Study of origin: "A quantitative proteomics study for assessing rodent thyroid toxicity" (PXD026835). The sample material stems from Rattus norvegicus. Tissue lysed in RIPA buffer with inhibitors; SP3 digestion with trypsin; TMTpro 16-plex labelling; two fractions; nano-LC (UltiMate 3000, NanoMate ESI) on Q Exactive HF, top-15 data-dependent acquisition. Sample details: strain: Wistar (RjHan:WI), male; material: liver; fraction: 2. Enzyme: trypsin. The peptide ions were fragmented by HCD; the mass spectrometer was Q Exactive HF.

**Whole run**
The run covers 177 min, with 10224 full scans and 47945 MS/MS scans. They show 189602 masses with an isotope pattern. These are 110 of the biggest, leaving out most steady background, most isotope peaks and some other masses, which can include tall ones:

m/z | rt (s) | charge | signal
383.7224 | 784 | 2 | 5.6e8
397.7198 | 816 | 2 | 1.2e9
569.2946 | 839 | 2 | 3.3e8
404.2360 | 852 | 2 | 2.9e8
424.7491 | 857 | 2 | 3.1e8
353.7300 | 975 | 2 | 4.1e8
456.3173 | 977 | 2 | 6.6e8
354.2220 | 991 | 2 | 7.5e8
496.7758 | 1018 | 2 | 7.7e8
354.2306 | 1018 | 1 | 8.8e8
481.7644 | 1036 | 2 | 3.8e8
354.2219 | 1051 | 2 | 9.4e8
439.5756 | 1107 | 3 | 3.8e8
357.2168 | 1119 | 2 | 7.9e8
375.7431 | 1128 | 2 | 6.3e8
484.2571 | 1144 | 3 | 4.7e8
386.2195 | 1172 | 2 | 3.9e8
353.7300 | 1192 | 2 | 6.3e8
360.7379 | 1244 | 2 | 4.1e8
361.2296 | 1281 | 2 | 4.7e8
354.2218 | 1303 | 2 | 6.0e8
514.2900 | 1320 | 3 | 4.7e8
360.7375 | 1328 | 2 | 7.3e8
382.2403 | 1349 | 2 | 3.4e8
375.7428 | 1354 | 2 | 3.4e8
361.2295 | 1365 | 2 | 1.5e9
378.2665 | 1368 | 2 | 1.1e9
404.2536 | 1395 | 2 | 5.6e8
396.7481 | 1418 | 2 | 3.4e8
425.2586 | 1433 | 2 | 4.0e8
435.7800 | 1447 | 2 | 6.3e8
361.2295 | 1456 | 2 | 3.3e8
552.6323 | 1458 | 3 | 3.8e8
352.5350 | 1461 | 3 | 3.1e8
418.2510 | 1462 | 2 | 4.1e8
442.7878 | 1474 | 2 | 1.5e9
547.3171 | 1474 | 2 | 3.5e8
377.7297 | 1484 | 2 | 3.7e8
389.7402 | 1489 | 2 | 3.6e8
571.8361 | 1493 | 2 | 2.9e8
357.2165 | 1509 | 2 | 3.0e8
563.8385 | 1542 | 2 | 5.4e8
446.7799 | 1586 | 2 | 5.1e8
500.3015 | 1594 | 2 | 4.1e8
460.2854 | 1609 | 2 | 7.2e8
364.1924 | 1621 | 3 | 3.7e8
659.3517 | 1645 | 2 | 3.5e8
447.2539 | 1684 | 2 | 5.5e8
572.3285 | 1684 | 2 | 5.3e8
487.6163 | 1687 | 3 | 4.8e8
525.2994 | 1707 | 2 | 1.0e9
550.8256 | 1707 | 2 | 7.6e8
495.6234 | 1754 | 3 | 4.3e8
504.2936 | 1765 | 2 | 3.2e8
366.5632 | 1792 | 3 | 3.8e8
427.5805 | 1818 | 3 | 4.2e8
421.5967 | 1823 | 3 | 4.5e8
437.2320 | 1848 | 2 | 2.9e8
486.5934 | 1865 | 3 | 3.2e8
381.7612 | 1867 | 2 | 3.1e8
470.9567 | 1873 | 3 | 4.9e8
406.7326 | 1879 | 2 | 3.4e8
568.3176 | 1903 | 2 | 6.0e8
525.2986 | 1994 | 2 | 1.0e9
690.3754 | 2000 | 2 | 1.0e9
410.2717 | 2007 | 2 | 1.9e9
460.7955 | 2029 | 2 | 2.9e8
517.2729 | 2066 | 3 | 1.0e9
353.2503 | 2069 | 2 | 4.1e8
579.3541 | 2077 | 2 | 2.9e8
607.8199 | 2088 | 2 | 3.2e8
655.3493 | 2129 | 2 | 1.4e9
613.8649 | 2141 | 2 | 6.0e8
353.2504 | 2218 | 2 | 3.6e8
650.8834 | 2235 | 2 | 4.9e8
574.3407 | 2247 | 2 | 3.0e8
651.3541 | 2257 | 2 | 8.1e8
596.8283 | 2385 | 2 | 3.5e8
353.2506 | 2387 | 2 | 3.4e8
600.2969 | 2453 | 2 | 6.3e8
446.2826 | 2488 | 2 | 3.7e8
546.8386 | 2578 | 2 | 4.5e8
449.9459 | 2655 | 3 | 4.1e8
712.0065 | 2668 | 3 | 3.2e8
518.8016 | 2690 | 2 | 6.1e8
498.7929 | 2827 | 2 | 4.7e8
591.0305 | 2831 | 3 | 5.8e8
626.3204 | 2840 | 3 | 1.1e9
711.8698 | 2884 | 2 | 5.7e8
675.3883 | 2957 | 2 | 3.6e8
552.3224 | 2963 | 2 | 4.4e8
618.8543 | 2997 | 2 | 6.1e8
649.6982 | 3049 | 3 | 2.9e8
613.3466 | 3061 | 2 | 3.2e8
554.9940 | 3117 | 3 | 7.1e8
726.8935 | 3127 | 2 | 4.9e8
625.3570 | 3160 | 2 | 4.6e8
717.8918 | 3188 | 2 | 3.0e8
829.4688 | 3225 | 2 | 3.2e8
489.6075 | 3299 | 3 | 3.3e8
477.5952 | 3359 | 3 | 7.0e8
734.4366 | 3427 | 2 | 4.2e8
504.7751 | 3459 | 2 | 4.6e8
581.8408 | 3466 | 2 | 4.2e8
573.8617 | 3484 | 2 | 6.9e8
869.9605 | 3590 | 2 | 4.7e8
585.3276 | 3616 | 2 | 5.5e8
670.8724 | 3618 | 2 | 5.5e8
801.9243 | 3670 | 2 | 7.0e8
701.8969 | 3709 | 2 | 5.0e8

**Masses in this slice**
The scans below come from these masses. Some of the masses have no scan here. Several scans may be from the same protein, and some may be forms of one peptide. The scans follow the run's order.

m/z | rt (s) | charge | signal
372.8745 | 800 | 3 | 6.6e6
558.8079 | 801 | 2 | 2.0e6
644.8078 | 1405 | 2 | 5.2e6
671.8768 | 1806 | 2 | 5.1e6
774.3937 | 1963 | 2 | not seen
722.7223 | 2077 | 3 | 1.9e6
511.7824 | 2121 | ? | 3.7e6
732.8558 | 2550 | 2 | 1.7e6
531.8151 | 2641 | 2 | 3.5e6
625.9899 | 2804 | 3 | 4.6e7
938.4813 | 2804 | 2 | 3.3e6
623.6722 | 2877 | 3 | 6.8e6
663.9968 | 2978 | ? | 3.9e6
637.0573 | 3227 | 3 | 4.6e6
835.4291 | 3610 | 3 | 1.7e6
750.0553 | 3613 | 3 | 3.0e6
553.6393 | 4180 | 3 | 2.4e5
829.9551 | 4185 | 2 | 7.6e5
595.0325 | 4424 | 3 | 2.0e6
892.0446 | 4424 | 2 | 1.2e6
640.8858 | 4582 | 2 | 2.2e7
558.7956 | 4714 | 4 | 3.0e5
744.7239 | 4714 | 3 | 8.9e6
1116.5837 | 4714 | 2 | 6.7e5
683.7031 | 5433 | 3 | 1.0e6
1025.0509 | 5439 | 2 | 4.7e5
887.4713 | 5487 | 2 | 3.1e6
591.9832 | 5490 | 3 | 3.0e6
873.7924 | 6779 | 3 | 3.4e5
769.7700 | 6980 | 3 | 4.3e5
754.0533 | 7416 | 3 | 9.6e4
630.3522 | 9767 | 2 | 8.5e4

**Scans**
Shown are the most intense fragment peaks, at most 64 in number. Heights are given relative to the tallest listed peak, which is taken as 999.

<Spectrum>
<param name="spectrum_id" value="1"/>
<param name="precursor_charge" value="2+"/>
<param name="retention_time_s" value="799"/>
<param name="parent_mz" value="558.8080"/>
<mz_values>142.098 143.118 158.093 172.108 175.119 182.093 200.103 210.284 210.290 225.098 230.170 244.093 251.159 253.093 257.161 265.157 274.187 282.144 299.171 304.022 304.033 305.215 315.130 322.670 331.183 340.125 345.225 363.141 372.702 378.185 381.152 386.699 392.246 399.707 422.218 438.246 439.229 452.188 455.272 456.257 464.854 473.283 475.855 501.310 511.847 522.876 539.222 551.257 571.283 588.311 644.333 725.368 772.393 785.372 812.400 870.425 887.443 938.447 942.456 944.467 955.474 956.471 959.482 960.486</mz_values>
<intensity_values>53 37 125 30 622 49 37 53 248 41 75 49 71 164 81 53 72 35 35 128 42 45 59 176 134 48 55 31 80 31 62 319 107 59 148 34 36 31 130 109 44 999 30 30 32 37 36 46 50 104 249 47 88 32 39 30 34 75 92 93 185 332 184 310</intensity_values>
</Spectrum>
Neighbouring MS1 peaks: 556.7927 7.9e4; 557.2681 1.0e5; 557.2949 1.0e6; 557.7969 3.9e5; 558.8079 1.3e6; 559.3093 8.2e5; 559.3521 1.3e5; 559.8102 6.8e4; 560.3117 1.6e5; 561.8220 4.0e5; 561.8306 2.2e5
Annotated peaks: 175.119 [y1 +R], 274.187 [y2 +V], 345.225 [y3 +A], 473.283 [y4 +Q], 588.311 [y5 +D], 725.368 [y6 +H], 392.246 [b1 +(+304.21)-S], 644.333 [b3 +HD], 772.393 [b4 +Q], 386.699 [b4^2], 422.218 [b5^2 +A], 158.093 [y1-NH3], 257.161 [y2-NH3], 455.272 [y4-H2O], 456.257 [y4-NH3], 571.283 [y5-NH3], 378.185 [b4-NH3^2], 501.310 [a2], 172.108 [QA-CO internal], 200.103 [QA internal], 225.098 [HD-CO internal], 244.093 [DQ internal], 253.093 [HD internal], 299.171 [QAV internal], 315.130 [DQA internal], 381.152 [HDQ internal], 452.188 [HDQA internal], 305.215 [whole tag]
Proposed peptides:
* (+304.21)-SHDQAVR (99%)

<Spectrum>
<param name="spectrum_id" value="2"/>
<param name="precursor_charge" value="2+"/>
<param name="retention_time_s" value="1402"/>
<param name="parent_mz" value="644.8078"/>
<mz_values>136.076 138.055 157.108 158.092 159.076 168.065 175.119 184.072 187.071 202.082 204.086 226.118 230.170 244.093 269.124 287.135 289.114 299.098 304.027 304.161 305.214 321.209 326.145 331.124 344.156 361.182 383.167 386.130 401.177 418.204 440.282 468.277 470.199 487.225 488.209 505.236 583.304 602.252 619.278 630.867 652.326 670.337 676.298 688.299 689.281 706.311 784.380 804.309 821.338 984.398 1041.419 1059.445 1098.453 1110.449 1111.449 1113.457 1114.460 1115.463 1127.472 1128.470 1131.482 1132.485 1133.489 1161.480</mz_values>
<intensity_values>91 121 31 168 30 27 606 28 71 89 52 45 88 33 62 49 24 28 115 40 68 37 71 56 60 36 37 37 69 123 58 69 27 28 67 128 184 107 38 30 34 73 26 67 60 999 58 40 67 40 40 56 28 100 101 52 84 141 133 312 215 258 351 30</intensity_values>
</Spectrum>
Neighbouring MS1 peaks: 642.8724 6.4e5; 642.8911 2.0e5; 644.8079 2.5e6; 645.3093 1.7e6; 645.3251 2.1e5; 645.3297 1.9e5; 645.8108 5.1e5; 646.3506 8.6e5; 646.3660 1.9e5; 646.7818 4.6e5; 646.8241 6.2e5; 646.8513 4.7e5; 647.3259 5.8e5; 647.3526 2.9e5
Annotated peaks: 175.119 [y1 +R], 304.161 [y2 +E], 361.182 [y3 +G], 418.204 [y4 +G], 505.236 [y5 +S], 619.278 [y6 +N], 706.311 [y7 +S], 821.338 [y8 +D], 468.277 [b1 +(+304.21)-Y], 583.304 [b2 +D], 670.337 [b3 +S], 784.380 [b4 +N], 157.108 [y1-H2O], 158.092 [y1-NH3], 287.135 [y2-NH3], 344.156 [y3-NH3], 401.177 [y4-NH3], 487.225 [y5-H2O], 488.209 [y5-NH3], 602.252 [y6-NH3], 688.299 [y7-H2O], 689.281 [y7-NH3], 804.309 [y8-NH3], 652.326 [b3-H2O], 440.282 [a1], 159.076 [GE-CO internal], 184.072 [SN-H2O internal], 187.071 [GE internal], 202.082 [SN internal], 244.093 [GGE internal], 289.114 [SNS internal], 331.124 [SGGE internal], 136.076 [imm(Y)], 305.214 [whole tag]
Proposed peptides:
* (+304.21)-YDSNSGGER (99%)

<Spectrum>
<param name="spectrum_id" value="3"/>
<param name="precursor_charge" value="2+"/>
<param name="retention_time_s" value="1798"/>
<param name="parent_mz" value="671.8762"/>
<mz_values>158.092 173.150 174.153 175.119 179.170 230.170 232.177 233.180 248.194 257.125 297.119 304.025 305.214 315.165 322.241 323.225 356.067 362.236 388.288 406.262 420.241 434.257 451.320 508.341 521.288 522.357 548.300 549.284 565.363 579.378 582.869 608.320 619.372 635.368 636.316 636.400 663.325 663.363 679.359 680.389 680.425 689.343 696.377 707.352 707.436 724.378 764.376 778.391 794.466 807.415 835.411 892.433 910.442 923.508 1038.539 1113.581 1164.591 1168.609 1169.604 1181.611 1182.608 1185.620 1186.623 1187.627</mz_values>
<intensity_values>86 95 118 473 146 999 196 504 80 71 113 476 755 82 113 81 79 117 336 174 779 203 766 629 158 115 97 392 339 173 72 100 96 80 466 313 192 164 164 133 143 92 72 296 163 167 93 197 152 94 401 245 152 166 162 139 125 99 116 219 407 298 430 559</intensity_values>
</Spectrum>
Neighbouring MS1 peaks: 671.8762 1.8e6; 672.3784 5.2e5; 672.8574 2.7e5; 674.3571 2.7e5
Annotated peaks: 451.320 [y1 +K(+304.21)], 508.341 [y2 +G], 636.400 [y3 +Q], 707.436 [y4 +A], 794.466 [y5 +S], 923.508 [y6 +E], 420.241 [b1 +(+304.21)-D], 549.284 [b2 +E], 636.316 [b3 +S], 707.352 [b4 +A], 835.411 [b5 +Q], 892.433 [b6 +G], 619.372 [y3-NH3], 689.343 [b4-H2O], 521.288 [a2], 608.320 [a3], 679.359 [a4], 807.415 [a5], 663.363 [precursor-NH3^2], 257.125 [AQG internal], 305.214 [whole tag]
Proposed peptides:
* (+304.21)-DESAQGK(+304.21) (99%)

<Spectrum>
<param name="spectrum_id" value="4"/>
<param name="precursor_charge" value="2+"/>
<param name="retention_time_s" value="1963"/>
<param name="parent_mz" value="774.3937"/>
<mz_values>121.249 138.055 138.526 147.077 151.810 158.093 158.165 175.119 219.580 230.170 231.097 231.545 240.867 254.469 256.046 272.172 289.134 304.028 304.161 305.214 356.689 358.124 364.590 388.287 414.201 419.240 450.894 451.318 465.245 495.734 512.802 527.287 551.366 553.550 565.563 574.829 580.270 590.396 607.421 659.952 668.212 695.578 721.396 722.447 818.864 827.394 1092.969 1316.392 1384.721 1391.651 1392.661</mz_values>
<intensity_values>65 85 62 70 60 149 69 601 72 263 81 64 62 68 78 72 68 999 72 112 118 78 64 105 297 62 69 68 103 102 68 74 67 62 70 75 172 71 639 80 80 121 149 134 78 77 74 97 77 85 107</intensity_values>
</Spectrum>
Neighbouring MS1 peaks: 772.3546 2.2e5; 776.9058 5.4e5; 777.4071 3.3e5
Annotated peaks: 175.119 [y1 +R], 607.421 [y2 +K(+304.21)], 722.447 [y3 +D], 419.240 [y4^2 +D], 465.245 [b1 +(+304.21)-C(+57.02)], 580.270 [b2 +D], 158.093 [y1-NH3], 590.396 [y2-NH3], 305.214 [whole tag]
Proposed peptides:
* (+304.21)-C(+57.02)DMDDK(+304.21)R (98%)

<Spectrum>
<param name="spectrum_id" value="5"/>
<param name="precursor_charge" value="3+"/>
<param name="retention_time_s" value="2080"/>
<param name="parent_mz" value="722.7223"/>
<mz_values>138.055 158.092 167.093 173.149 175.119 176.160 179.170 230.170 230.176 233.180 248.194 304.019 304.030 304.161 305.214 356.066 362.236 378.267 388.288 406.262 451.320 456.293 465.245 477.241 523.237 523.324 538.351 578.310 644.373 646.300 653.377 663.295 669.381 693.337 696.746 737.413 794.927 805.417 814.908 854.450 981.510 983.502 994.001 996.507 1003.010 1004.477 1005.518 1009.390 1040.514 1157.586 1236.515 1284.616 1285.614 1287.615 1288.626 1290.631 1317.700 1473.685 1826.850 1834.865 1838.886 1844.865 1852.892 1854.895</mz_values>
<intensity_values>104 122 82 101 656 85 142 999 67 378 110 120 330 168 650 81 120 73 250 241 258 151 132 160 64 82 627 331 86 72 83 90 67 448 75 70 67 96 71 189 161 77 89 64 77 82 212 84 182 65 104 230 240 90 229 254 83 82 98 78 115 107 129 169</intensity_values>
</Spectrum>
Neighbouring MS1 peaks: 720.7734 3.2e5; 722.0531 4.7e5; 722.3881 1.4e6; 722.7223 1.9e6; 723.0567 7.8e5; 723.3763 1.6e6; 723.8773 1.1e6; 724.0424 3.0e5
Annotated peaks: 451.320 [y1 +K(+304.21)], 538.351 [y2 +S], 653.377 [y3 +D], 854.450 [y5 +SN], 983.502 [y6 +E], 1040.514 [y7 +G], 406.262 [b1 +(+304.21)-T], 578.310 [b3 +GD], 693.337 [b4 +D], 378.267 [a1], 305.214 [whole tag]
Proposed peptides:
* (+304.21)-TGDDK(+304.21)GESNDSK(+304.21) isolated at M+1 (99%)

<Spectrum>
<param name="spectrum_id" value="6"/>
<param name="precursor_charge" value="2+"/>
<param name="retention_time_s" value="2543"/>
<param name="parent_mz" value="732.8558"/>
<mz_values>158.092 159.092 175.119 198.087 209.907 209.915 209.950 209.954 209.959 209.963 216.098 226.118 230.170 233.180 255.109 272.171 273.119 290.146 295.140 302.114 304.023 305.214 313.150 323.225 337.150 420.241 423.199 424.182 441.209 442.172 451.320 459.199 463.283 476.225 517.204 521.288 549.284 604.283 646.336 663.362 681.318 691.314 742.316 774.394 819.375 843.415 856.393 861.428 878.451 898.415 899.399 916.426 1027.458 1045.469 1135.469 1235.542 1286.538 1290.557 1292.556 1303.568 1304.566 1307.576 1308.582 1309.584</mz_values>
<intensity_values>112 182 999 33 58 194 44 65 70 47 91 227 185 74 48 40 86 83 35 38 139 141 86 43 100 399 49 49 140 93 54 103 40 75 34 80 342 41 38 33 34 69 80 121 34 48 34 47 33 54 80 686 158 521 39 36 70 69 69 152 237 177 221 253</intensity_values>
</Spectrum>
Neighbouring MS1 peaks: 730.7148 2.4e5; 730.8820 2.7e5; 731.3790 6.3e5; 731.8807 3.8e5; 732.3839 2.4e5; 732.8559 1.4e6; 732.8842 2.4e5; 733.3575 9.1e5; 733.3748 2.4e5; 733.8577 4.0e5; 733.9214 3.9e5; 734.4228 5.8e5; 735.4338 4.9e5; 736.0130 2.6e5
Annotated peaks: 175.119 [y1 +R], 290.146 [y2 +D], 476.225 [y3 +W], 604.283 [y4 +Q], 691.314 [y5 +S], 819.375 [y6 +Q], 916.426 [y7 +P], 1045.469 [y8 +E], 420.241 [b1 +(+304.21)-D], 549.284 [b2 +E], 646.336 [b3 +P], 774.394 [b4 +Q], 861.428 [b5 +S], 158.092 [y1-NH3], 273.119 [y2-NH3], 459.199 [y3-NH3], 898.415 [y7-H2O], 899.399 [y7-NH3], 1027.458 [y8-H2O], 843.415 [b5-H2O], 521.288 [a2], 198.087 [QS-H2O internal], 216.098 [QS internal], 226.118 [PQ internal], 295.140 [PQS-H2O internal], 302.114 [WD internal], 313.150 [PQS internal], 441.209 [PQSQ internal], 517.204 [SQWD internal], 742.316 [PQSQWD internal], 159.092 [imm(W)], 305.214 [whole tag]
Proposed peptides:
* (+304.21)-DEPQSQWDR (99%)

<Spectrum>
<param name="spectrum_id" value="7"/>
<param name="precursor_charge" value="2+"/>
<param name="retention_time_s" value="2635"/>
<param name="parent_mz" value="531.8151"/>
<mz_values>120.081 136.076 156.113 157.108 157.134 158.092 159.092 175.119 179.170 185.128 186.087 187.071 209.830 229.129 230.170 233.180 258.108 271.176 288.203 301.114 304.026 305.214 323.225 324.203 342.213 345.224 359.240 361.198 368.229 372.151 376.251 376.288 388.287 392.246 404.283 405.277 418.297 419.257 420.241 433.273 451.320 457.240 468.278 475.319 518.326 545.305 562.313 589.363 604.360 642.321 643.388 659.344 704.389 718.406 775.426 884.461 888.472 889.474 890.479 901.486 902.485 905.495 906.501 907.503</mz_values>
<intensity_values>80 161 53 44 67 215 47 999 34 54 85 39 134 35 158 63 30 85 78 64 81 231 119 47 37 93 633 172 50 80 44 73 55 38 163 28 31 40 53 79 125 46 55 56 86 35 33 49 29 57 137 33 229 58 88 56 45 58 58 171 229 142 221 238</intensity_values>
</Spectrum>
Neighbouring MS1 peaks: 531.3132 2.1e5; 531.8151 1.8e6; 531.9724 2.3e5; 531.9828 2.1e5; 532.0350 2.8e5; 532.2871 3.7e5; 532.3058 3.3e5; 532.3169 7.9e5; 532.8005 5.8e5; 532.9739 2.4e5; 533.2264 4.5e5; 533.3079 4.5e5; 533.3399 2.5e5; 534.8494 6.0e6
Annotated peaks: 175.119 [y1 +R], 288.203 [y2 +L], 359.240 [y3 +A], 545.305 [y5 +AD], 659.344 [y6 +N], 404.283 [b1 +(+304.21)-V], 518.326 [b2 +N], 589.363 [b3 +A], 704.389 [b4 +D], 775.426 [b5 +A], 157.108 [y1-H2O], 158.092 [y1-NH3], 271.176 [y2-NH3], 342.213 [y3-NH3], 457.240 [y4-NH3], 642.321 [y6-NH3], 376.288 [a1], 157.134 [AL-CO internal], 185.128 [AL internal], 186.087 [NA internal], 187.071 [AD internal], 258.108 [ADA internal], 301.114 [NAD internal], 372.151 [NADA internal], 305.214 [whole tag]
Proposed peptides:
* (+304.21)-VNADALR (99%)

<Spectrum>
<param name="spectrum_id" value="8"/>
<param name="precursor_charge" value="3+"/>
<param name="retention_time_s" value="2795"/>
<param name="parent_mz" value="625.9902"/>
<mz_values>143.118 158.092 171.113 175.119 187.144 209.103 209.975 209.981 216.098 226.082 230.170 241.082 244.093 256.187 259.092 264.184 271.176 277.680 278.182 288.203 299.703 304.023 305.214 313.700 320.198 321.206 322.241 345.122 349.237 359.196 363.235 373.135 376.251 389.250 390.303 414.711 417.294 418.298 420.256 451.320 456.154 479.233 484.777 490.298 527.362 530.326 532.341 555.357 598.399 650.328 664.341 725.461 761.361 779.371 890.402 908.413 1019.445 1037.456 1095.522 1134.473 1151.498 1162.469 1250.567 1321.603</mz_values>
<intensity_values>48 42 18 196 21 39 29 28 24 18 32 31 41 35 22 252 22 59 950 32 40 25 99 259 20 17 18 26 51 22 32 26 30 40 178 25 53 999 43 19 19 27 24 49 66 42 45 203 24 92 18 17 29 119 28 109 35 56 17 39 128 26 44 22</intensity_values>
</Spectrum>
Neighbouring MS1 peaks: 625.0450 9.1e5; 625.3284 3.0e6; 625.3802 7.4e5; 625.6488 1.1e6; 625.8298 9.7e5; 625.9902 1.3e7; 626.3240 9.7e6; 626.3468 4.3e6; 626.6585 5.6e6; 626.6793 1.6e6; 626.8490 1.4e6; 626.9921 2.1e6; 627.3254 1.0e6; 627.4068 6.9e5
Annotated peaks: 175.119 [y1 +R], 288.203 [y2 +L], 389.250 [y3 +T], 490.298 [y4 +T], 650.328 [y5 +C(+57.02)], 779.371 [y6 +E], 908.413 [y7 +E], 1037.456 [y8 +E], 1151.498 [y9 +N], 1250.567 [y10 +V], 1321.603 [y11 +A], 418.298 [b1 +(+304.21)-L], 555.357 [b2 +H], 278.182 [b2^2], 313.700 [b3^2 +A], 725.461 [b4 +V], 363.235 [b4^2], 420.256 [b5^2 +N], 484.777 [b6^2 +E], 158.092 [y1-NH3], 271.176 [y2-NH3], 761.361 [y6-H2O], 890.402 [y7-H2O], 1019.445 [y8-H2O], 1134.473 [y9-NH3], 390.303 [a1], 527.362 [a2], 598.399 [a3], 143.118 [AV-CO internal], 171.113 [AV internal], 209.103 [HA internal], 216.098 [NE-CO internal], 226.082 [NE-H2O internal], 241.082 [EE-H2O internal], 244.093 [NE internal], 259.092 [EE internal], 373.135 [NEE internal], 305.214 [whole tag]
Proposed peptides:
* (+304.21)-LHAVNEEEC(+57.02)TTLR (99%)

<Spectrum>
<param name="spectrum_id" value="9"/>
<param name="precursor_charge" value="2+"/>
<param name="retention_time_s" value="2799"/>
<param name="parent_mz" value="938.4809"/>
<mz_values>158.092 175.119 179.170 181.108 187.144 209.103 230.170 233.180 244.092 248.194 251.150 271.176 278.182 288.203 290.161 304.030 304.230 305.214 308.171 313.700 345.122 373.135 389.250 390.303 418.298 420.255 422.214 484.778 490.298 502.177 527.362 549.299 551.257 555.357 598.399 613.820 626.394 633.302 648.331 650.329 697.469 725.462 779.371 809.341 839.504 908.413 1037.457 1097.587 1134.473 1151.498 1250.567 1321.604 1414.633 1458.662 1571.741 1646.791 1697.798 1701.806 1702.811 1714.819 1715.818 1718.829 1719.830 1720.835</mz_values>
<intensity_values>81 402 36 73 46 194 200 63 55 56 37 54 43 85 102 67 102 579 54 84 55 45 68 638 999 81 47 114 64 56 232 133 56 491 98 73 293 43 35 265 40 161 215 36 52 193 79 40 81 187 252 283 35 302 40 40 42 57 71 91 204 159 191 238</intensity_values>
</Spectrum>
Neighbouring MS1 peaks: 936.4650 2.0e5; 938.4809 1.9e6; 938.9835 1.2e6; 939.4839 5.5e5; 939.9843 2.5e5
The same neutral mass as scan 8, in a different charge state and at about the same time. The peaks in common include that scan's y4, y5, y6, y7, y8, y9, y10 and y11.
Annotated peaks: 175.119 [y1 +R], 288.203 [y2 +L], 389.250 [y3 +T], 490.298 [y4 +T], 650.329 [y5 +C(+57.02)], 779.371 [y6 +E], 908.413 [y7 +E], 1037.457 [y8 +E], 1151.498 [y9 +N], 1250.567 [y10 +V], 1321.604 [y11 +A], 1458.662 [y12 +H], 418.298 [b1 +(+304.21)-L], 555.357 [b2 +H], 626.394 [b3 +A], 725.462 [b4 +V], 839.504 [b5 +N], 484.778 [b6^2 +E], 1097.587 [b7 +E], 549.299 [b7^2], 613.820 [b8^2 +E], 158.092 [y1-NH3], 271.176 [y2-NH3], 633.302 [y5-NH3], 1134.473 [y9-NH3], 1571.741 [b11-NH3], 390.303 [a1], 527.362 [a2], 598.399 [a3], 697.469 [a4], 181.108 [HA-CO internal], 209.103 [HA internal], 244.092 [NE internal], 308.171 [HAV internal], 373.135 [NEE internal], 422.214 [HAVN internal], 502.177 [NEEE internal], 305.214 [whole tag]
Proposed peptides:
* (+304.21)-LHAVNEEEC(+57.02)TTLR (99%)

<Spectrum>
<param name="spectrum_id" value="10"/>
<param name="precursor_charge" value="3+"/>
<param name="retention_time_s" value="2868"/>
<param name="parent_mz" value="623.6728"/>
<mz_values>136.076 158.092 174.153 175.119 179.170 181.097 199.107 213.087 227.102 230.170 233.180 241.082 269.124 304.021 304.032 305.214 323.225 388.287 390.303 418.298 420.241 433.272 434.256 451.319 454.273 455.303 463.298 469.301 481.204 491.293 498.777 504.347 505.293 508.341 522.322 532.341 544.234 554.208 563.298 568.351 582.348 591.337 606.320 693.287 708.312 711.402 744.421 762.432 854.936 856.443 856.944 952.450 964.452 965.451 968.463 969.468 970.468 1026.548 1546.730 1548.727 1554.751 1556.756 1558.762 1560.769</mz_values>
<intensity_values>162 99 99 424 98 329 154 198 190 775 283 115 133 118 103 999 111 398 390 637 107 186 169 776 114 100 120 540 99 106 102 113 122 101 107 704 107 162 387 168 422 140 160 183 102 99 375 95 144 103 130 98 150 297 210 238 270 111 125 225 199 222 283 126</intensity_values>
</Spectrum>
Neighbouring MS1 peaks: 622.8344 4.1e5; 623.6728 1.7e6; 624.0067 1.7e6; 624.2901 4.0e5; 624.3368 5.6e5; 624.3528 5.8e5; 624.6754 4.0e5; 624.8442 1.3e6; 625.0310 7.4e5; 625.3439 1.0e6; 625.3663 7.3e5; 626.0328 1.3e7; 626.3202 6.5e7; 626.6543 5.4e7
Annotated peaks: 451.319 [y1 +K(+304.21)], 711.402 [y3 +EM], 498.777 [y5^2 +RE], 563.298 [y6^2 +E], 418.298 [b1 +(+304.21)-I], 532.341 [b2 +N], 744.421 [b4 +PD], 856.443 [b5-NH3], 390.303 [a1], 504.347 [a2], 544.234 [EREE internal], 305.214 [whole tag]
Proposed peptides:
* (+304.21)-INPDEREEMK(+304.21) (99%)

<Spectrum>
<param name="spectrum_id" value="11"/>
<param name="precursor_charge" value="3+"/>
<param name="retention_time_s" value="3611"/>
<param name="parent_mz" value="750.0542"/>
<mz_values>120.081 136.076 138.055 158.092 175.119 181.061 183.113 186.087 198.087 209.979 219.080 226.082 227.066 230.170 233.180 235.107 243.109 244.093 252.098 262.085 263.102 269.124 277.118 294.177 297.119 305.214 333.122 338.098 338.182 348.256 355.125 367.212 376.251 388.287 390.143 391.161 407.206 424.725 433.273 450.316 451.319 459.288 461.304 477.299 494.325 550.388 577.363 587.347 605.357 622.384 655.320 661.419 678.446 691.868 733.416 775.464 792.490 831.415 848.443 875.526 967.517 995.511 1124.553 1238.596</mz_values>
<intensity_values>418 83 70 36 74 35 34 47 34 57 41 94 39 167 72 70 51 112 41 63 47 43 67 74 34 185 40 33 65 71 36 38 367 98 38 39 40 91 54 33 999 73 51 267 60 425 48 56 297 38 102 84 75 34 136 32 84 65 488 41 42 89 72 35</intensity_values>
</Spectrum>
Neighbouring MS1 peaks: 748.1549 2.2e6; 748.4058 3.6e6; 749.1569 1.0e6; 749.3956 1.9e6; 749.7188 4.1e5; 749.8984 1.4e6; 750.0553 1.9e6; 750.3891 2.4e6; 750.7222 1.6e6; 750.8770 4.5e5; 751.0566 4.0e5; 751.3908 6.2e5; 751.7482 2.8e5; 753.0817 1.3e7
Annotated peaks: 451.319 [y1 +K(+304.21)], 550.388 [y2 +V], 678.446 [y3 +Q], 792.490 [y4 +N], 376.251 [b1 +(+304.21)-A], 477.299 [b2 +T], 605.357 [b3 +Q], 733.416 [b4 +Q], 848.443 [b5 +D], 995.511 [b6 +F], 1124.553 [b7 +E], 1238.596 [b8 +N], 661.419 [y3-NH3], 775.464 [y4-NH3], 875.526 [y5-CH4SO], 459.288 [b2-H2O], 587.347 [b3-H2O], 831.415 [b5-NH3], 348.256 [a1], 577.363 [a3], 967.517 [a6], 158.092 [NA-CO internal], 186.087 [NA internal], 219.080 [AM(+15.99) internal], 235.107 [DF-CO internal], 243.109 [NQ internal], 244.093 [QD internal], 262.085 [M(+15.99)N internal], 263.102 [DF internal], 277.118 [FE internal], 333.122 [NAM(+15.99) internal], 390.143 [M(+15.99)NQ internal], 391.161 [QDF internal], 120.081 [imm(F)], 305.214 [whole tag]
Proposed peptides:
* (+304.21)-ATQQDFENAM(+15.99)NQVK(+304.21) (99%)

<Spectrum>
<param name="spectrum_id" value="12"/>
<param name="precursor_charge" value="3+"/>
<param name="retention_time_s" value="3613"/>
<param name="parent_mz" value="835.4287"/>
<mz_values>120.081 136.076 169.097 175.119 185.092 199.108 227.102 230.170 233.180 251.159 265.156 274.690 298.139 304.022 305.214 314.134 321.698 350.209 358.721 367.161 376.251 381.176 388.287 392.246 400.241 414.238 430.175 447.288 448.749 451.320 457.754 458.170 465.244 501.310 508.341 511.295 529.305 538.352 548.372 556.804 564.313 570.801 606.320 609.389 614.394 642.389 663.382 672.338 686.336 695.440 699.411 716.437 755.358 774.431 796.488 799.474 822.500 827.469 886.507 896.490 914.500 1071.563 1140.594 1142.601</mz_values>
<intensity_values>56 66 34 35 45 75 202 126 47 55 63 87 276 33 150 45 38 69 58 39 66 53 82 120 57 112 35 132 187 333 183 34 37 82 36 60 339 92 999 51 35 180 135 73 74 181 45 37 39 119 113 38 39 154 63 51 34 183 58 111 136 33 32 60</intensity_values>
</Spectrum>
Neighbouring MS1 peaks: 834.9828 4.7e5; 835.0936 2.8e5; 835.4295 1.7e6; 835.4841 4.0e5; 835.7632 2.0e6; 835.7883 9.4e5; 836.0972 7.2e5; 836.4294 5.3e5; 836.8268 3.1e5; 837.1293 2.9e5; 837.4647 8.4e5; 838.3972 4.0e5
Annotated peaks: 451.320 [y1 +K(+304.21)], 548.372 [y2 +P], 274.690 [y2^2], 695.440 [y3 +F], 796.488 [y4 +T], 392.246 [b1 +(+304.21)-S], 529.305 [b2 +H], 265.156 [b2^2], 642.389 [b3 +L], 321.698 [b3^2], 699.411 [b4 +G], 350.209 [b4^2], 827.469 [b5 +Q], 414.238 [b5^2], 914.500 [b6 +S], 457.754 [b6^2], 1140.594 [b8 +PE], 570.801 [b8^2], 606.320 [b9^2 +A], 686.336 [b10^2 +C(+57.02)], 511.295 [b2-H2O], 896.490 [b6-H2O], 448.749 [b6-H2O^2], 501.310 [a2], 614.394 [a3], 799.474 [a5], 886.507 [a6], 185.092 [SP internal], 199.108 [PE-CO internal], 227.102 [PE internal], 298.139 [PEA internal], 314.134 [SPE internal], 458.170 [PEAC(+57.02) internal], 120.081 [imm(F)], 136.076 [imm(Y)], 305.214 [whole tag]
Proposed peptides:
* (+304.21)-SHLGQSPEAC(+57.02)SSYTFPK(+304.21) (99%)

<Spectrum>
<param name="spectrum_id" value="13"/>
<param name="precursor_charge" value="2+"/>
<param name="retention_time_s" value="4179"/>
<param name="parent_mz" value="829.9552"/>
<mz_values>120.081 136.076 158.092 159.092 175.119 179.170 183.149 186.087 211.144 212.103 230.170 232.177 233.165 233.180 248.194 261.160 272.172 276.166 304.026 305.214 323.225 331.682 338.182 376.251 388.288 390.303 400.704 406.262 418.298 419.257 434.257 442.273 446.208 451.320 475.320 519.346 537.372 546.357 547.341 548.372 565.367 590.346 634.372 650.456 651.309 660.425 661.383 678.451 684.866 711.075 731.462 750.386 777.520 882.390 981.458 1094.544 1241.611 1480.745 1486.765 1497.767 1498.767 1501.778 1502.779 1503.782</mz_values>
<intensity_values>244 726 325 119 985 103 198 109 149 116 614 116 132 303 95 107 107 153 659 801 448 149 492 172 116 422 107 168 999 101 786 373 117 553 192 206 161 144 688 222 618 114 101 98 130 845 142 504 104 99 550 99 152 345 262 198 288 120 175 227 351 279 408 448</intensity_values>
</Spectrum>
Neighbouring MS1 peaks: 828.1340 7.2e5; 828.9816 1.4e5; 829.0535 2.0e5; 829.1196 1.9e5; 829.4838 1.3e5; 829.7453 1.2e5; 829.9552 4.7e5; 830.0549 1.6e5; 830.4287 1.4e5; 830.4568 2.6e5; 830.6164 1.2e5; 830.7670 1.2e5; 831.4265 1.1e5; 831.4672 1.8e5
Annotated peaks: 175.119 [y1 +R], 276.166 [y2 +T], 882.390 [y9], 981.458 [y10 +V], 1094.544 [y11 +I], 1241.611 [y12 +F], 418.298 [b1 +(+304.21)-L], 565.367 [b2 +F], 678.451 [b3 +I], 777.520 [b4 +V], 158.092 [y1-NH3], 390.303 [a1], 537.372 [a2], 650.456 [a3], 120.081 [imm(F)], 305.214 [whole tag]
Proposed peptides:
* (+304.21)-LFIVGSNSSSSTR (99%)

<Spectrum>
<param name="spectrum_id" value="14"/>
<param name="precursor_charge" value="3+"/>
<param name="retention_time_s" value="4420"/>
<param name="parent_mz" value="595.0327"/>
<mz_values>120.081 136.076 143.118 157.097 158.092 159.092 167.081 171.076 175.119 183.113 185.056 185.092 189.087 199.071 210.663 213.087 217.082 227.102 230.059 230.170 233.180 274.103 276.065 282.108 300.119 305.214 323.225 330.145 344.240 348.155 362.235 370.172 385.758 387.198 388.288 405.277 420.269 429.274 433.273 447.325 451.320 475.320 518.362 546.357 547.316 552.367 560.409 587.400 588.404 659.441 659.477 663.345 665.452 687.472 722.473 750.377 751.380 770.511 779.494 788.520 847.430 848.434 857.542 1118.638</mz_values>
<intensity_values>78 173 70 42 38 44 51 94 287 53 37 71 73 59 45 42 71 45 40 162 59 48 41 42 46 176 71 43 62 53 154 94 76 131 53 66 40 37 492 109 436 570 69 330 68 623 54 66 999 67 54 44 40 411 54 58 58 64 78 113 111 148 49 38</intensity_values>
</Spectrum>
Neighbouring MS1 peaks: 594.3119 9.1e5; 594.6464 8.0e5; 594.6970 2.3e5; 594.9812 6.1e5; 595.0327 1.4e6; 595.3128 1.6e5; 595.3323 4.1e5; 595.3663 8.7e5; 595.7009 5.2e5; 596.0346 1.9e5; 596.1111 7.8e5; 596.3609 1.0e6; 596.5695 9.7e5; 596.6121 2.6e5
Annotated peaks: 451.320 [y1 +K(+304.21)], 552.367 [y2 +T], 665.452 [y3 +I], 722.473 [y4 +G], 779.494 [y5 +G], 362.235 [b1 +(+304.21)-G], 475.320 [b2 +I], 588.404 [b3 +L], 687.472 [b4 +V], 788.520 [b5 +T], 1118.638 [b9], 770.511 [b5-H2O], 857.542 [b6-H2O], 447.325 [a2], 560.409 [a3], 659.477 [a4], 171.076 [TS-H2O internal], 189.087 [TS internal], 199.071 [SE-H2O internal], 217.082 [SE internal], 274.103 [SEG internal], 305.214 [whole tag]
Proposed peptides:
* (+304.21)-GILVTSEGGITK(+304.21) (99%)

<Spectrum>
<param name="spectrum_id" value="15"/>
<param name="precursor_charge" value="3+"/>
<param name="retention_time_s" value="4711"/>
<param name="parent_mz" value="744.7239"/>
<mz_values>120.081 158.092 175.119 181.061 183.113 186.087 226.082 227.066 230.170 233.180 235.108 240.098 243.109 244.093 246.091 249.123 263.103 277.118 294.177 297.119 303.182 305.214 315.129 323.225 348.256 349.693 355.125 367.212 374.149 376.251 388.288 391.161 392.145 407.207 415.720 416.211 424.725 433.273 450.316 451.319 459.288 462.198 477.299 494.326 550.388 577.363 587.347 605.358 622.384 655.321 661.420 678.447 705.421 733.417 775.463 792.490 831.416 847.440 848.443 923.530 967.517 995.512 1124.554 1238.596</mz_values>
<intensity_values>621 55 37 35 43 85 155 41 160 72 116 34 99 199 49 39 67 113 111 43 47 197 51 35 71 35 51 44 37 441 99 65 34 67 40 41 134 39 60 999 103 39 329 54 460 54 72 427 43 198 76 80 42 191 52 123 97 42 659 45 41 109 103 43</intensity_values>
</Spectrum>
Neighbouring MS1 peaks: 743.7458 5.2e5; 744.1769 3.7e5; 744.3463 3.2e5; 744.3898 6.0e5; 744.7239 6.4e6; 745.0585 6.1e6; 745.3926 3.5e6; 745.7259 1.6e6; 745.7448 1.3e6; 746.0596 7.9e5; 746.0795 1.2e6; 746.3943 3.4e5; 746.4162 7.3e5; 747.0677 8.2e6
Compared with scan 11, this peptide measures about 15.99 Da lighter. Shared peaks include that scan's b5, b6, b7, b8, y1, y2, y3 and y4.
Annotated peaks: 451.319 [y1 +K(+304.21)], 550.388 [y2 +V], 678.447 [y3 +Q], 792.490 [y4 +N], 923.530 [y5 +M], 376.251 [b1 +(+304.21)-A], 477.299 [b2 +T], 605.358 [b3 +Q], 733.417 [b4 +Q], 848.443 [b5 +D], 995.512 [b6 +F], 1124.554 [b7 +E], 1238.596 [b8 +N], 661.420 [y3-NH3], 775.463 [y4-NH3], 459.288 [b2-H2O], 587.347 [b3-H2O], 831.416 [b5-NH3], 348.256 [a1], 577.363 [a3], 705.421 [a4], 967.517 [a6], 158.092 [NA-CO internal], 186.087 [NA internal], 235.108 [DF-CO internal], 243.109 [NQ internal], 244.093 [QD internal], 246.091 [MN internal], 249.123 [FE-CO internal], 263.103 [DF internal], 277.118 [FE internal], 297.119 [ENA-H2O internal], 315.129 [ENA internal], 374.149 [MNQ internal], 391.161 [QDF internal], 392.145 [DFE internal], 462.198 [FENA internal], 120.081 [imm(F)], 305.214 [whole tag]
Proposed peptides:
* (+304.21)-ATQQDFENAMNQVK(+304.21) (99%)

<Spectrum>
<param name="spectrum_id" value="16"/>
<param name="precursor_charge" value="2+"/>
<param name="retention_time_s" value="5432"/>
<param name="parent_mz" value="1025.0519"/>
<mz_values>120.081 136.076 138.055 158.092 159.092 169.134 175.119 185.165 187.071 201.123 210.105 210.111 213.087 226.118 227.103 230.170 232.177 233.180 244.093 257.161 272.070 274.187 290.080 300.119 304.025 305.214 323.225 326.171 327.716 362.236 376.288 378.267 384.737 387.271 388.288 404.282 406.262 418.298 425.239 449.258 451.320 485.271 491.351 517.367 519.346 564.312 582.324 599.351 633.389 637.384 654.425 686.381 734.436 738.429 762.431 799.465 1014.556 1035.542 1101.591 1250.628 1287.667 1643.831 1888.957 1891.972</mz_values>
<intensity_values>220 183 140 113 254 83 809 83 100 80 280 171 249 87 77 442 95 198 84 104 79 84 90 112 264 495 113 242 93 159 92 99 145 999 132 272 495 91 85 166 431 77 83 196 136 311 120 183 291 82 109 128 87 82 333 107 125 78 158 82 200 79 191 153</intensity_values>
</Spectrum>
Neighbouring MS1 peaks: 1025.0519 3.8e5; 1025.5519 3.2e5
Annotated peaks: 175.119 [y1 +R], 274.187 [y2 +V], 387.271 [y3 +L], 599.351 [y5 +PD], 686.381 [y6 +S], 799.465 [y7 +I], 1014.556 [y9 +SQ], 1101.591 [y10 +S], 1287.667 [y11 +W], 1643.831 [y14 +LNE], 406.262 [b1 +(+304.21)-T], 519.346 [b2 +L], 633.389 [b3 +N], 762.431 [b4 +E], 1035.542 [b6 +WS], 1250.628 [b8 +SQ], 158.092 [y1-NH3], 257.161 [y2-NH3], 485.271 [y4-NH3], 582.324 [y5-NH3], 378.267 [a1], 491.351 [a2], 734.436 [a4], 201.123 [IS internal], 213.087 [PD internal], 244.093 [NE internal], 300.119 [SPD internal], 326.171 [PDL internal], 425.239 [PDLV internal], 159.092 [imm(W)], 305.214 [whole tag]
Proposed peptides:
* (+304.21)-TLNEWSSQISPDLVR (99%)

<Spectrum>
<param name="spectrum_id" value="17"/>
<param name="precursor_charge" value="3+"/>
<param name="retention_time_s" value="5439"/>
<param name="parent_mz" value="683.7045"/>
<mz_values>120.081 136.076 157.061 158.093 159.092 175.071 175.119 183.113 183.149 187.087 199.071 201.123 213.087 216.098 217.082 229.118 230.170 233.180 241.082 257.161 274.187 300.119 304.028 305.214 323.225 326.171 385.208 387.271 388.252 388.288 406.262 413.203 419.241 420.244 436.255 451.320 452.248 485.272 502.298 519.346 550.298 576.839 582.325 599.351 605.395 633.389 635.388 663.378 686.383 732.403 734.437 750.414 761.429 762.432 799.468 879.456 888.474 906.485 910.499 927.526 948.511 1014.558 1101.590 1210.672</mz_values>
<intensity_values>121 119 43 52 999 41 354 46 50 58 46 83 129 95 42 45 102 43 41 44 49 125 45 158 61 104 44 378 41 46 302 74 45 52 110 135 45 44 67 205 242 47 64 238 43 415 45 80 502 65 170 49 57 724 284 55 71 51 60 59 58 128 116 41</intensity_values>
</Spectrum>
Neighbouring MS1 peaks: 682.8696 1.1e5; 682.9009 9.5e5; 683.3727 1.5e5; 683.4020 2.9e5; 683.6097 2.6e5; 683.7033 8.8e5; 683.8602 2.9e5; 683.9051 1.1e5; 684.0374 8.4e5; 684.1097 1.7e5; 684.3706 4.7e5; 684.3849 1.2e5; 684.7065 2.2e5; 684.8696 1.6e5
Same neutral mass as scan 16, in a different charge state and at about the same time. Recurring here: that scan's y1, y2, y3, y5, y6, y7, y9 and y10.
Annotated peaks: 175.119 [y1 +R], 274.187 [y2 +V], 387.271 [y3 +L], 502.298 [y4 +D], 599.351 [y5 +P], 686.383 [y6 +S], 799.468 [y7 +I], 927.526 [y8 +Q], 1014.558 [y9 +S], 1101.590 [y10 +S], 406.262 [b1 +(+304.21)-T], 519.346 [b2 +L], 633.389 [b3 +N], 762.432 [b4 +E], 948.511 [b5 +W], 158.093 [y1-NH3], 257.161 [y2-NH3], 485.272 [y4-NH3], 582.325 [y5-NH3], 910.499 [y8-NH3], 605.395 [a3], 734.437 [a4], 157.061 [SS-H2O internal], 175.071 [SS internal], 183.113 [IS-H2O internal], 201.123 [IS internal], 213.087 [PD internal], 216.098 [SQ internal], 229.118 [DL internal], 300.119 [SPD internal], 326.171 [PDL internal], 413.203 [ISPD internal], 159.092 [imm(W)], 305.214 [whole tag]
Proposed peptides:
* (+304.21)-TLNEWSSQISPDLVR (99%)

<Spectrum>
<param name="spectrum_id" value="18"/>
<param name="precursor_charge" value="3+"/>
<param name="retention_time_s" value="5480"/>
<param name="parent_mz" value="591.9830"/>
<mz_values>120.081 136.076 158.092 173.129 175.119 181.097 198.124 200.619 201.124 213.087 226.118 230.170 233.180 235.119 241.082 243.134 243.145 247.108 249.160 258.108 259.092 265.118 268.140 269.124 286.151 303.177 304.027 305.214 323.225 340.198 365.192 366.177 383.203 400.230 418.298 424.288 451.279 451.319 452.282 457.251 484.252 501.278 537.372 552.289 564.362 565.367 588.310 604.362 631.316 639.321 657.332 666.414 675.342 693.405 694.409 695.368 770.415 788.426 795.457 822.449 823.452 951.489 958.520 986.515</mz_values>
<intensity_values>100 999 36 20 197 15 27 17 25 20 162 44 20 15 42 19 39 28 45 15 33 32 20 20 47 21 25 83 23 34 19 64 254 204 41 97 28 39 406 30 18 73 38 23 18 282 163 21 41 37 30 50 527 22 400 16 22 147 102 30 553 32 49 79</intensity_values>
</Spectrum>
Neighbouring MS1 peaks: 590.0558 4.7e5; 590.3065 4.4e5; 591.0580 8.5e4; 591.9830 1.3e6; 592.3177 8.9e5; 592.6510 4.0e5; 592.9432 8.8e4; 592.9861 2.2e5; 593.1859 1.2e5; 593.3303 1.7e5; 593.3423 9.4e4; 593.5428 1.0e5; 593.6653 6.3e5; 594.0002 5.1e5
Annotated peaks: 175.119 [y1 +R], 303.177 [y2 +Q], 400.230 [y3 +P], 200.619 [y3^2], 501.278 [y4 +T], 588.310 [y5 +S], 675.342 [y6 +S], 788.426 [y7 +L], 951.489 [y8 +Y], 452.282 [b1 +(+304.21)-F], 565.367 [b2 +L], 694.409 [b3 +E], 823.452 [b4 +E], 986.515 [b5 +Y], 158.092 [y1-NH3], 286.151 [y2-NH3], 383.203 [y3-NH3], 484.252 [y4-NH3], 657.332 [y6-H2O], 770.415 [y7-H2O], 424.288 [a1], 537.372 [a2], 666.414 [a3], 795.457 [a4], 958.520 [a5], 173.129 [LS-CO internal], 198.124 [PQ-CO internal], 201.124 [LS internal], 226.118 [PQ internal], 241.082 [EE-H2O internal], 243.134 [LE internal], 259.092 [EE internal], 120.081 [imm(F)], 136.076 [imm(Y)], 305.214 [whole tag]
Proposed peptides:
* (+304.21)-FLEEYLSSTPQR (99%)

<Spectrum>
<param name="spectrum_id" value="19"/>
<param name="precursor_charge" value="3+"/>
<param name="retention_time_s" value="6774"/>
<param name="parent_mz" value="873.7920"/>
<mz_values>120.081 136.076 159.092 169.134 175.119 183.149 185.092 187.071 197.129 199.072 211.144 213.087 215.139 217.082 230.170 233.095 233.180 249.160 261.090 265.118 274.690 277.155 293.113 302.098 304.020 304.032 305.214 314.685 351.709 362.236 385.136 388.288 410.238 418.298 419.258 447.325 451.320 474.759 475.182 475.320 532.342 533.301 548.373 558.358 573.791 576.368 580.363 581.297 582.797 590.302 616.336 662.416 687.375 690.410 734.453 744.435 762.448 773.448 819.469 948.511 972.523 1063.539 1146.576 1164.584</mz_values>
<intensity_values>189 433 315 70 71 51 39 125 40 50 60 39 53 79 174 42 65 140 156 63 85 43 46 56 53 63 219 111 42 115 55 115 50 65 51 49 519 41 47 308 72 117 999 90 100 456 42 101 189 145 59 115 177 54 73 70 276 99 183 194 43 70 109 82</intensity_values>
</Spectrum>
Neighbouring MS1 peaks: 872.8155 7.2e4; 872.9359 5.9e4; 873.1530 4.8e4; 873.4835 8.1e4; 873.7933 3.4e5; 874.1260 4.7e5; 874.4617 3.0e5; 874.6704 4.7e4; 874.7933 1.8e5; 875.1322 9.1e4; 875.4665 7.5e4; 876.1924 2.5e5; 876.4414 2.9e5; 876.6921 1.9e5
Annotated peaks: none
Proposed peptides: no peptide assigned

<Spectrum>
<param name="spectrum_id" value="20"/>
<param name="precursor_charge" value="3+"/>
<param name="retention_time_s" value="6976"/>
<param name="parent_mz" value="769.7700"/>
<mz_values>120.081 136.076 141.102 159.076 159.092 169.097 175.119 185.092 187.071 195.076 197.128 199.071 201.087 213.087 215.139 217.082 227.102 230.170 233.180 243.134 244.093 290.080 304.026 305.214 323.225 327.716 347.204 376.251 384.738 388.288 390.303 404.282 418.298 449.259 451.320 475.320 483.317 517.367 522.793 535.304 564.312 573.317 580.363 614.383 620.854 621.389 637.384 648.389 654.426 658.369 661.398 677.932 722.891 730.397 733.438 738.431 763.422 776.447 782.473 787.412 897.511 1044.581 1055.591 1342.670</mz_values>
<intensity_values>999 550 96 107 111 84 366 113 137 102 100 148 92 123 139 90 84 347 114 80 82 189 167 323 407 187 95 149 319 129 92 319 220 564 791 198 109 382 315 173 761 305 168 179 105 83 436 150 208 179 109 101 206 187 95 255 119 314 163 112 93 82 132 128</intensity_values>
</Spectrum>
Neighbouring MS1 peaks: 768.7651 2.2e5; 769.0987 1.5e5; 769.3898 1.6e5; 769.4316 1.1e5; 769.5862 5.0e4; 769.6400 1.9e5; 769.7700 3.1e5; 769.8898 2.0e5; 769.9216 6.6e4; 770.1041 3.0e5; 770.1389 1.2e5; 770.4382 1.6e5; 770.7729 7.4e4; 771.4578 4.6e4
Annotated peaks: 175.119 [y1 +R], 564.312 [y4 +EFI], 1342.670 [y10], 418.298 [b1 +(+304.21)-I], 483.317 [b3^2 +K(+304.21)D], 621.389 [b5^2 +YL], 677.932 [b6^2 +L], 390.303 [a1], 120.081 [imm(F)], 136.076 [imm(Y)], 305.214 [whole tag]
Proposed peptides:
* (+304.21)-IK(+304.21)DYLLMEEEFIR (98%)
Probable second peptide in the scan: (+304.21)-VIHNEFTLGEEC(+57.02)ELETMTGEK(+304.21), charge 4, m/z 769.39; its peaks: 451.320 [y1], 517.367 [b2], 580.363 [y2], 637.384 [y3], 654.426 [b3], 738.431 [y4], 897.511 [b5], 1044.581 [b6]

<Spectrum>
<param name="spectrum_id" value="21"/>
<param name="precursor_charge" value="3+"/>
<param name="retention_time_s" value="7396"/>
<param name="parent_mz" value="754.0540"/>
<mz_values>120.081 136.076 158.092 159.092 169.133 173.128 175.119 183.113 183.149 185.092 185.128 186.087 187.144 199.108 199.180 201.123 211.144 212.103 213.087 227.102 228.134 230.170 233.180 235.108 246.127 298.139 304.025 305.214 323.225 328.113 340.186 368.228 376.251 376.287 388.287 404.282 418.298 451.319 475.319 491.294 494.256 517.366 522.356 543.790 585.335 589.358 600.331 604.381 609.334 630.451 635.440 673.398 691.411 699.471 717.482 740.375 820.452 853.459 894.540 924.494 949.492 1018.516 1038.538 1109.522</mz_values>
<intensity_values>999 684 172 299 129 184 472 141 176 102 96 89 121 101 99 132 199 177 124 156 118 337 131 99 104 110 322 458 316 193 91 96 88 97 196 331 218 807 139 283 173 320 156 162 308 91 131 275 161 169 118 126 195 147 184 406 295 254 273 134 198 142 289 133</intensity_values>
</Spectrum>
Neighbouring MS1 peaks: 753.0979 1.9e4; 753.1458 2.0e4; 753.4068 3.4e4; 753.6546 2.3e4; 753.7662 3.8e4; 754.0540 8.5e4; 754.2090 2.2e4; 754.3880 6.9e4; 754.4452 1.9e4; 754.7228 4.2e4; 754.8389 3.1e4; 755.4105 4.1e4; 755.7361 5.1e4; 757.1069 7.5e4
Annotated peaks: 175.119 [y1 +R], 609.334 [y5], 740.375 [y6 +M], 853.459 [y7 +I], 924.494 [y8 +A], 1038.538 [y9 +N], 491.294 [b1 +(+304.21)-W], 604.381 [b2 +L], 691.411 [b3 +S], 820.452 [b4 +E], 949.492 [b5 +E], 1109.522 [b6 +C(+57.02)], 158.092 [y1-NH3], 673.398 [b3-H2O], 120.081 [imm(F)], 159.092 [imm(W)], 305.214 [whole tag]
Proposed peptides:
* (+304.21)-WLSEEC(+57.02)INAIMSFVTR (99%)

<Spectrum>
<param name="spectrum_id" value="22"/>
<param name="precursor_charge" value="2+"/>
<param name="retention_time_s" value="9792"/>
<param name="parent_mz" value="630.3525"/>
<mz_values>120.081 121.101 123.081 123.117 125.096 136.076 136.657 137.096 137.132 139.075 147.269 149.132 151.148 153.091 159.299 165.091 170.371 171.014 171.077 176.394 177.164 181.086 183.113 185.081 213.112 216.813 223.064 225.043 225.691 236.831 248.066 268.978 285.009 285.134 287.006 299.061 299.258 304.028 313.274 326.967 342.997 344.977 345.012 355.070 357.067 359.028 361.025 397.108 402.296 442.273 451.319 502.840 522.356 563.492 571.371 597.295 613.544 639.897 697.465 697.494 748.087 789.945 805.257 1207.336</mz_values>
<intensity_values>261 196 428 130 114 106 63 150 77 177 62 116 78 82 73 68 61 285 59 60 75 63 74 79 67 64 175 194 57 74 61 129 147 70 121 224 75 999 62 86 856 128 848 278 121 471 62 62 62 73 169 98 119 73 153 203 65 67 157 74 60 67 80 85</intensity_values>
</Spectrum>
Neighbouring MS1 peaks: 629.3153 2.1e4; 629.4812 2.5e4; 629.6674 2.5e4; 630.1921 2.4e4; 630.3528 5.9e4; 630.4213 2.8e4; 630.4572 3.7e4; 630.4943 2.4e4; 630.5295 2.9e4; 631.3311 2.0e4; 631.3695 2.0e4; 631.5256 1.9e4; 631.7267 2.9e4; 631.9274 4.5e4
Annotated peaks: none
Proposed peptides: unknown

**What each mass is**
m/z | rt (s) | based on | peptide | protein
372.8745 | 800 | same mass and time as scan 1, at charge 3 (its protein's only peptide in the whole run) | (+304.21)-SHDQAVR | Lta4h (rests on one peptide)
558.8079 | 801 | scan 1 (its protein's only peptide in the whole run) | (+304.21)-SHDQAVR | Lta4h (rests on one peptide)
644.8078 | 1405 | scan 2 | (+304.21)-YDSNSGGER | Psmc1
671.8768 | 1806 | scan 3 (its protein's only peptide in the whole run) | (+304.21)-DESAQGK(+304.21) | Tfam (rests on one peptide)
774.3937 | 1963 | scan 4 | (+304.21)-C(+57.02)DMDDK(+304.21)R | Rab10
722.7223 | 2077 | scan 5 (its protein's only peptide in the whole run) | (+304.21)-TGDDK(+304.21)GESNDSK(+304.21) isolated at M+1 | Ptpn11 (rests on one peptide)
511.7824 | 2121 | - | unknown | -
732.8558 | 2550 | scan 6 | (+304.21)-DEPQSQWDR | Apoa1
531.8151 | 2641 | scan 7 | (+304.21)-VNADALR | Apoa1
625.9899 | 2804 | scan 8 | (+304.21)-LHAVNEEEC(+57.02)TTLR | Eci2
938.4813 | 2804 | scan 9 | (+304.21)-LHAVNEEEC(+57.02)TTLR | Eci2
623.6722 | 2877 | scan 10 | (+304.21)-INPDEREEMK(+304.21) | Gclm
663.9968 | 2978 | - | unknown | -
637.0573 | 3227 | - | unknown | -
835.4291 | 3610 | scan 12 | (+304.21)-SHLGQSPEAC(+57.02)SSYTFPK(+304.21) | Eci2
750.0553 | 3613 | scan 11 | (+304.21)-ATQQDFENAM(+15.99)NQVK(+304.21) | Eci2
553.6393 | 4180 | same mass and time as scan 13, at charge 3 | (+304.21)-LFIVGSNSSSSTR | Gclm
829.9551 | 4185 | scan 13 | (+304.21)-LFIVGSNSSSSTR | Gclm
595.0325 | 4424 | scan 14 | (+304.21)-GILVTSEGGITK(+304.21) | Eci2
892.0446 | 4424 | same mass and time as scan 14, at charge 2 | (+304.21)-GILVTSEGGITK(+304.21) | Eci2
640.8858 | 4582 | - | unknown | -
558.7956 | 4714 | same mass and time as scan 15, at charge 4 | (+304.21)-ATQQDFENAMNQVK(+304.21) | Eci2
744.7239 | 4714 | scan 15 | (+304.21)-ATQQDFENAMNQVK(+304.21) | Eci2
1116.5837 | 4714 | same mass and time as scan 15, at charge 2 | (+304.21)-ATQQDFENAMNQVK(+304.21) | Eci2
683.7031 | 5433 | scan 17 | (+304.21)-TLNEWSSQISPDLVR | Gclm
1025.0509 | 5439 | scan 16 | (+304.21)-TLNEWSSQISPDLVR | Gclm
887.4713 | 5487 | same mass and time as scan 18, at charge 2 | (+304.21)-FLEEYLSSTPQR | Dad1
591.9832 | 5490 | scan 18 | (+304.21)-FLEEYLSSTPQR | Dad1
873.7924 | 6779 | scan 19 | unknown | -
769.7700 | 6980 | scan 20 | (+304.21)-IK(+304.21)DYLLMEEEFIR | Psmc1
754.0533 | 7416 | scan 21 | (+304.21)-WLSEEC(+57.02)INAIMSFVTR | Eci2
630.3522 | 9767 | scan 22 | unknown | -

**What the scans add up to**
- Scans 2 and 20: 2 peptides of 26S proteasome regulatory subunit 4 (Psmc1, P62193). These scans cover residues 68-80 and 295-303 of its 440 residues.
- Scans 6 and 7: 2 peptides of Apolipoprotein A-I (Apoa1, P04639). These scans cover residues 25-33 and 173-179 of its 259 residues.
- Scans 8, 9, 11, 12, 14, 15 and 21: 5 peptides of Enoyl-CoA delta isomerase 2 (Eci2, Q5XIC0). These scans cover residues 36-49, 139-150, 270-286, 357-369 and 372-387 of its 391 residues.
- Scans 10, 13, 16 and 17: 3 peptides of Glutamate--cysteine ligase regulatory subunit (Gclm, P48508). These scans cover residues 50-64, 81-90 and 95-107 of its 274 residues.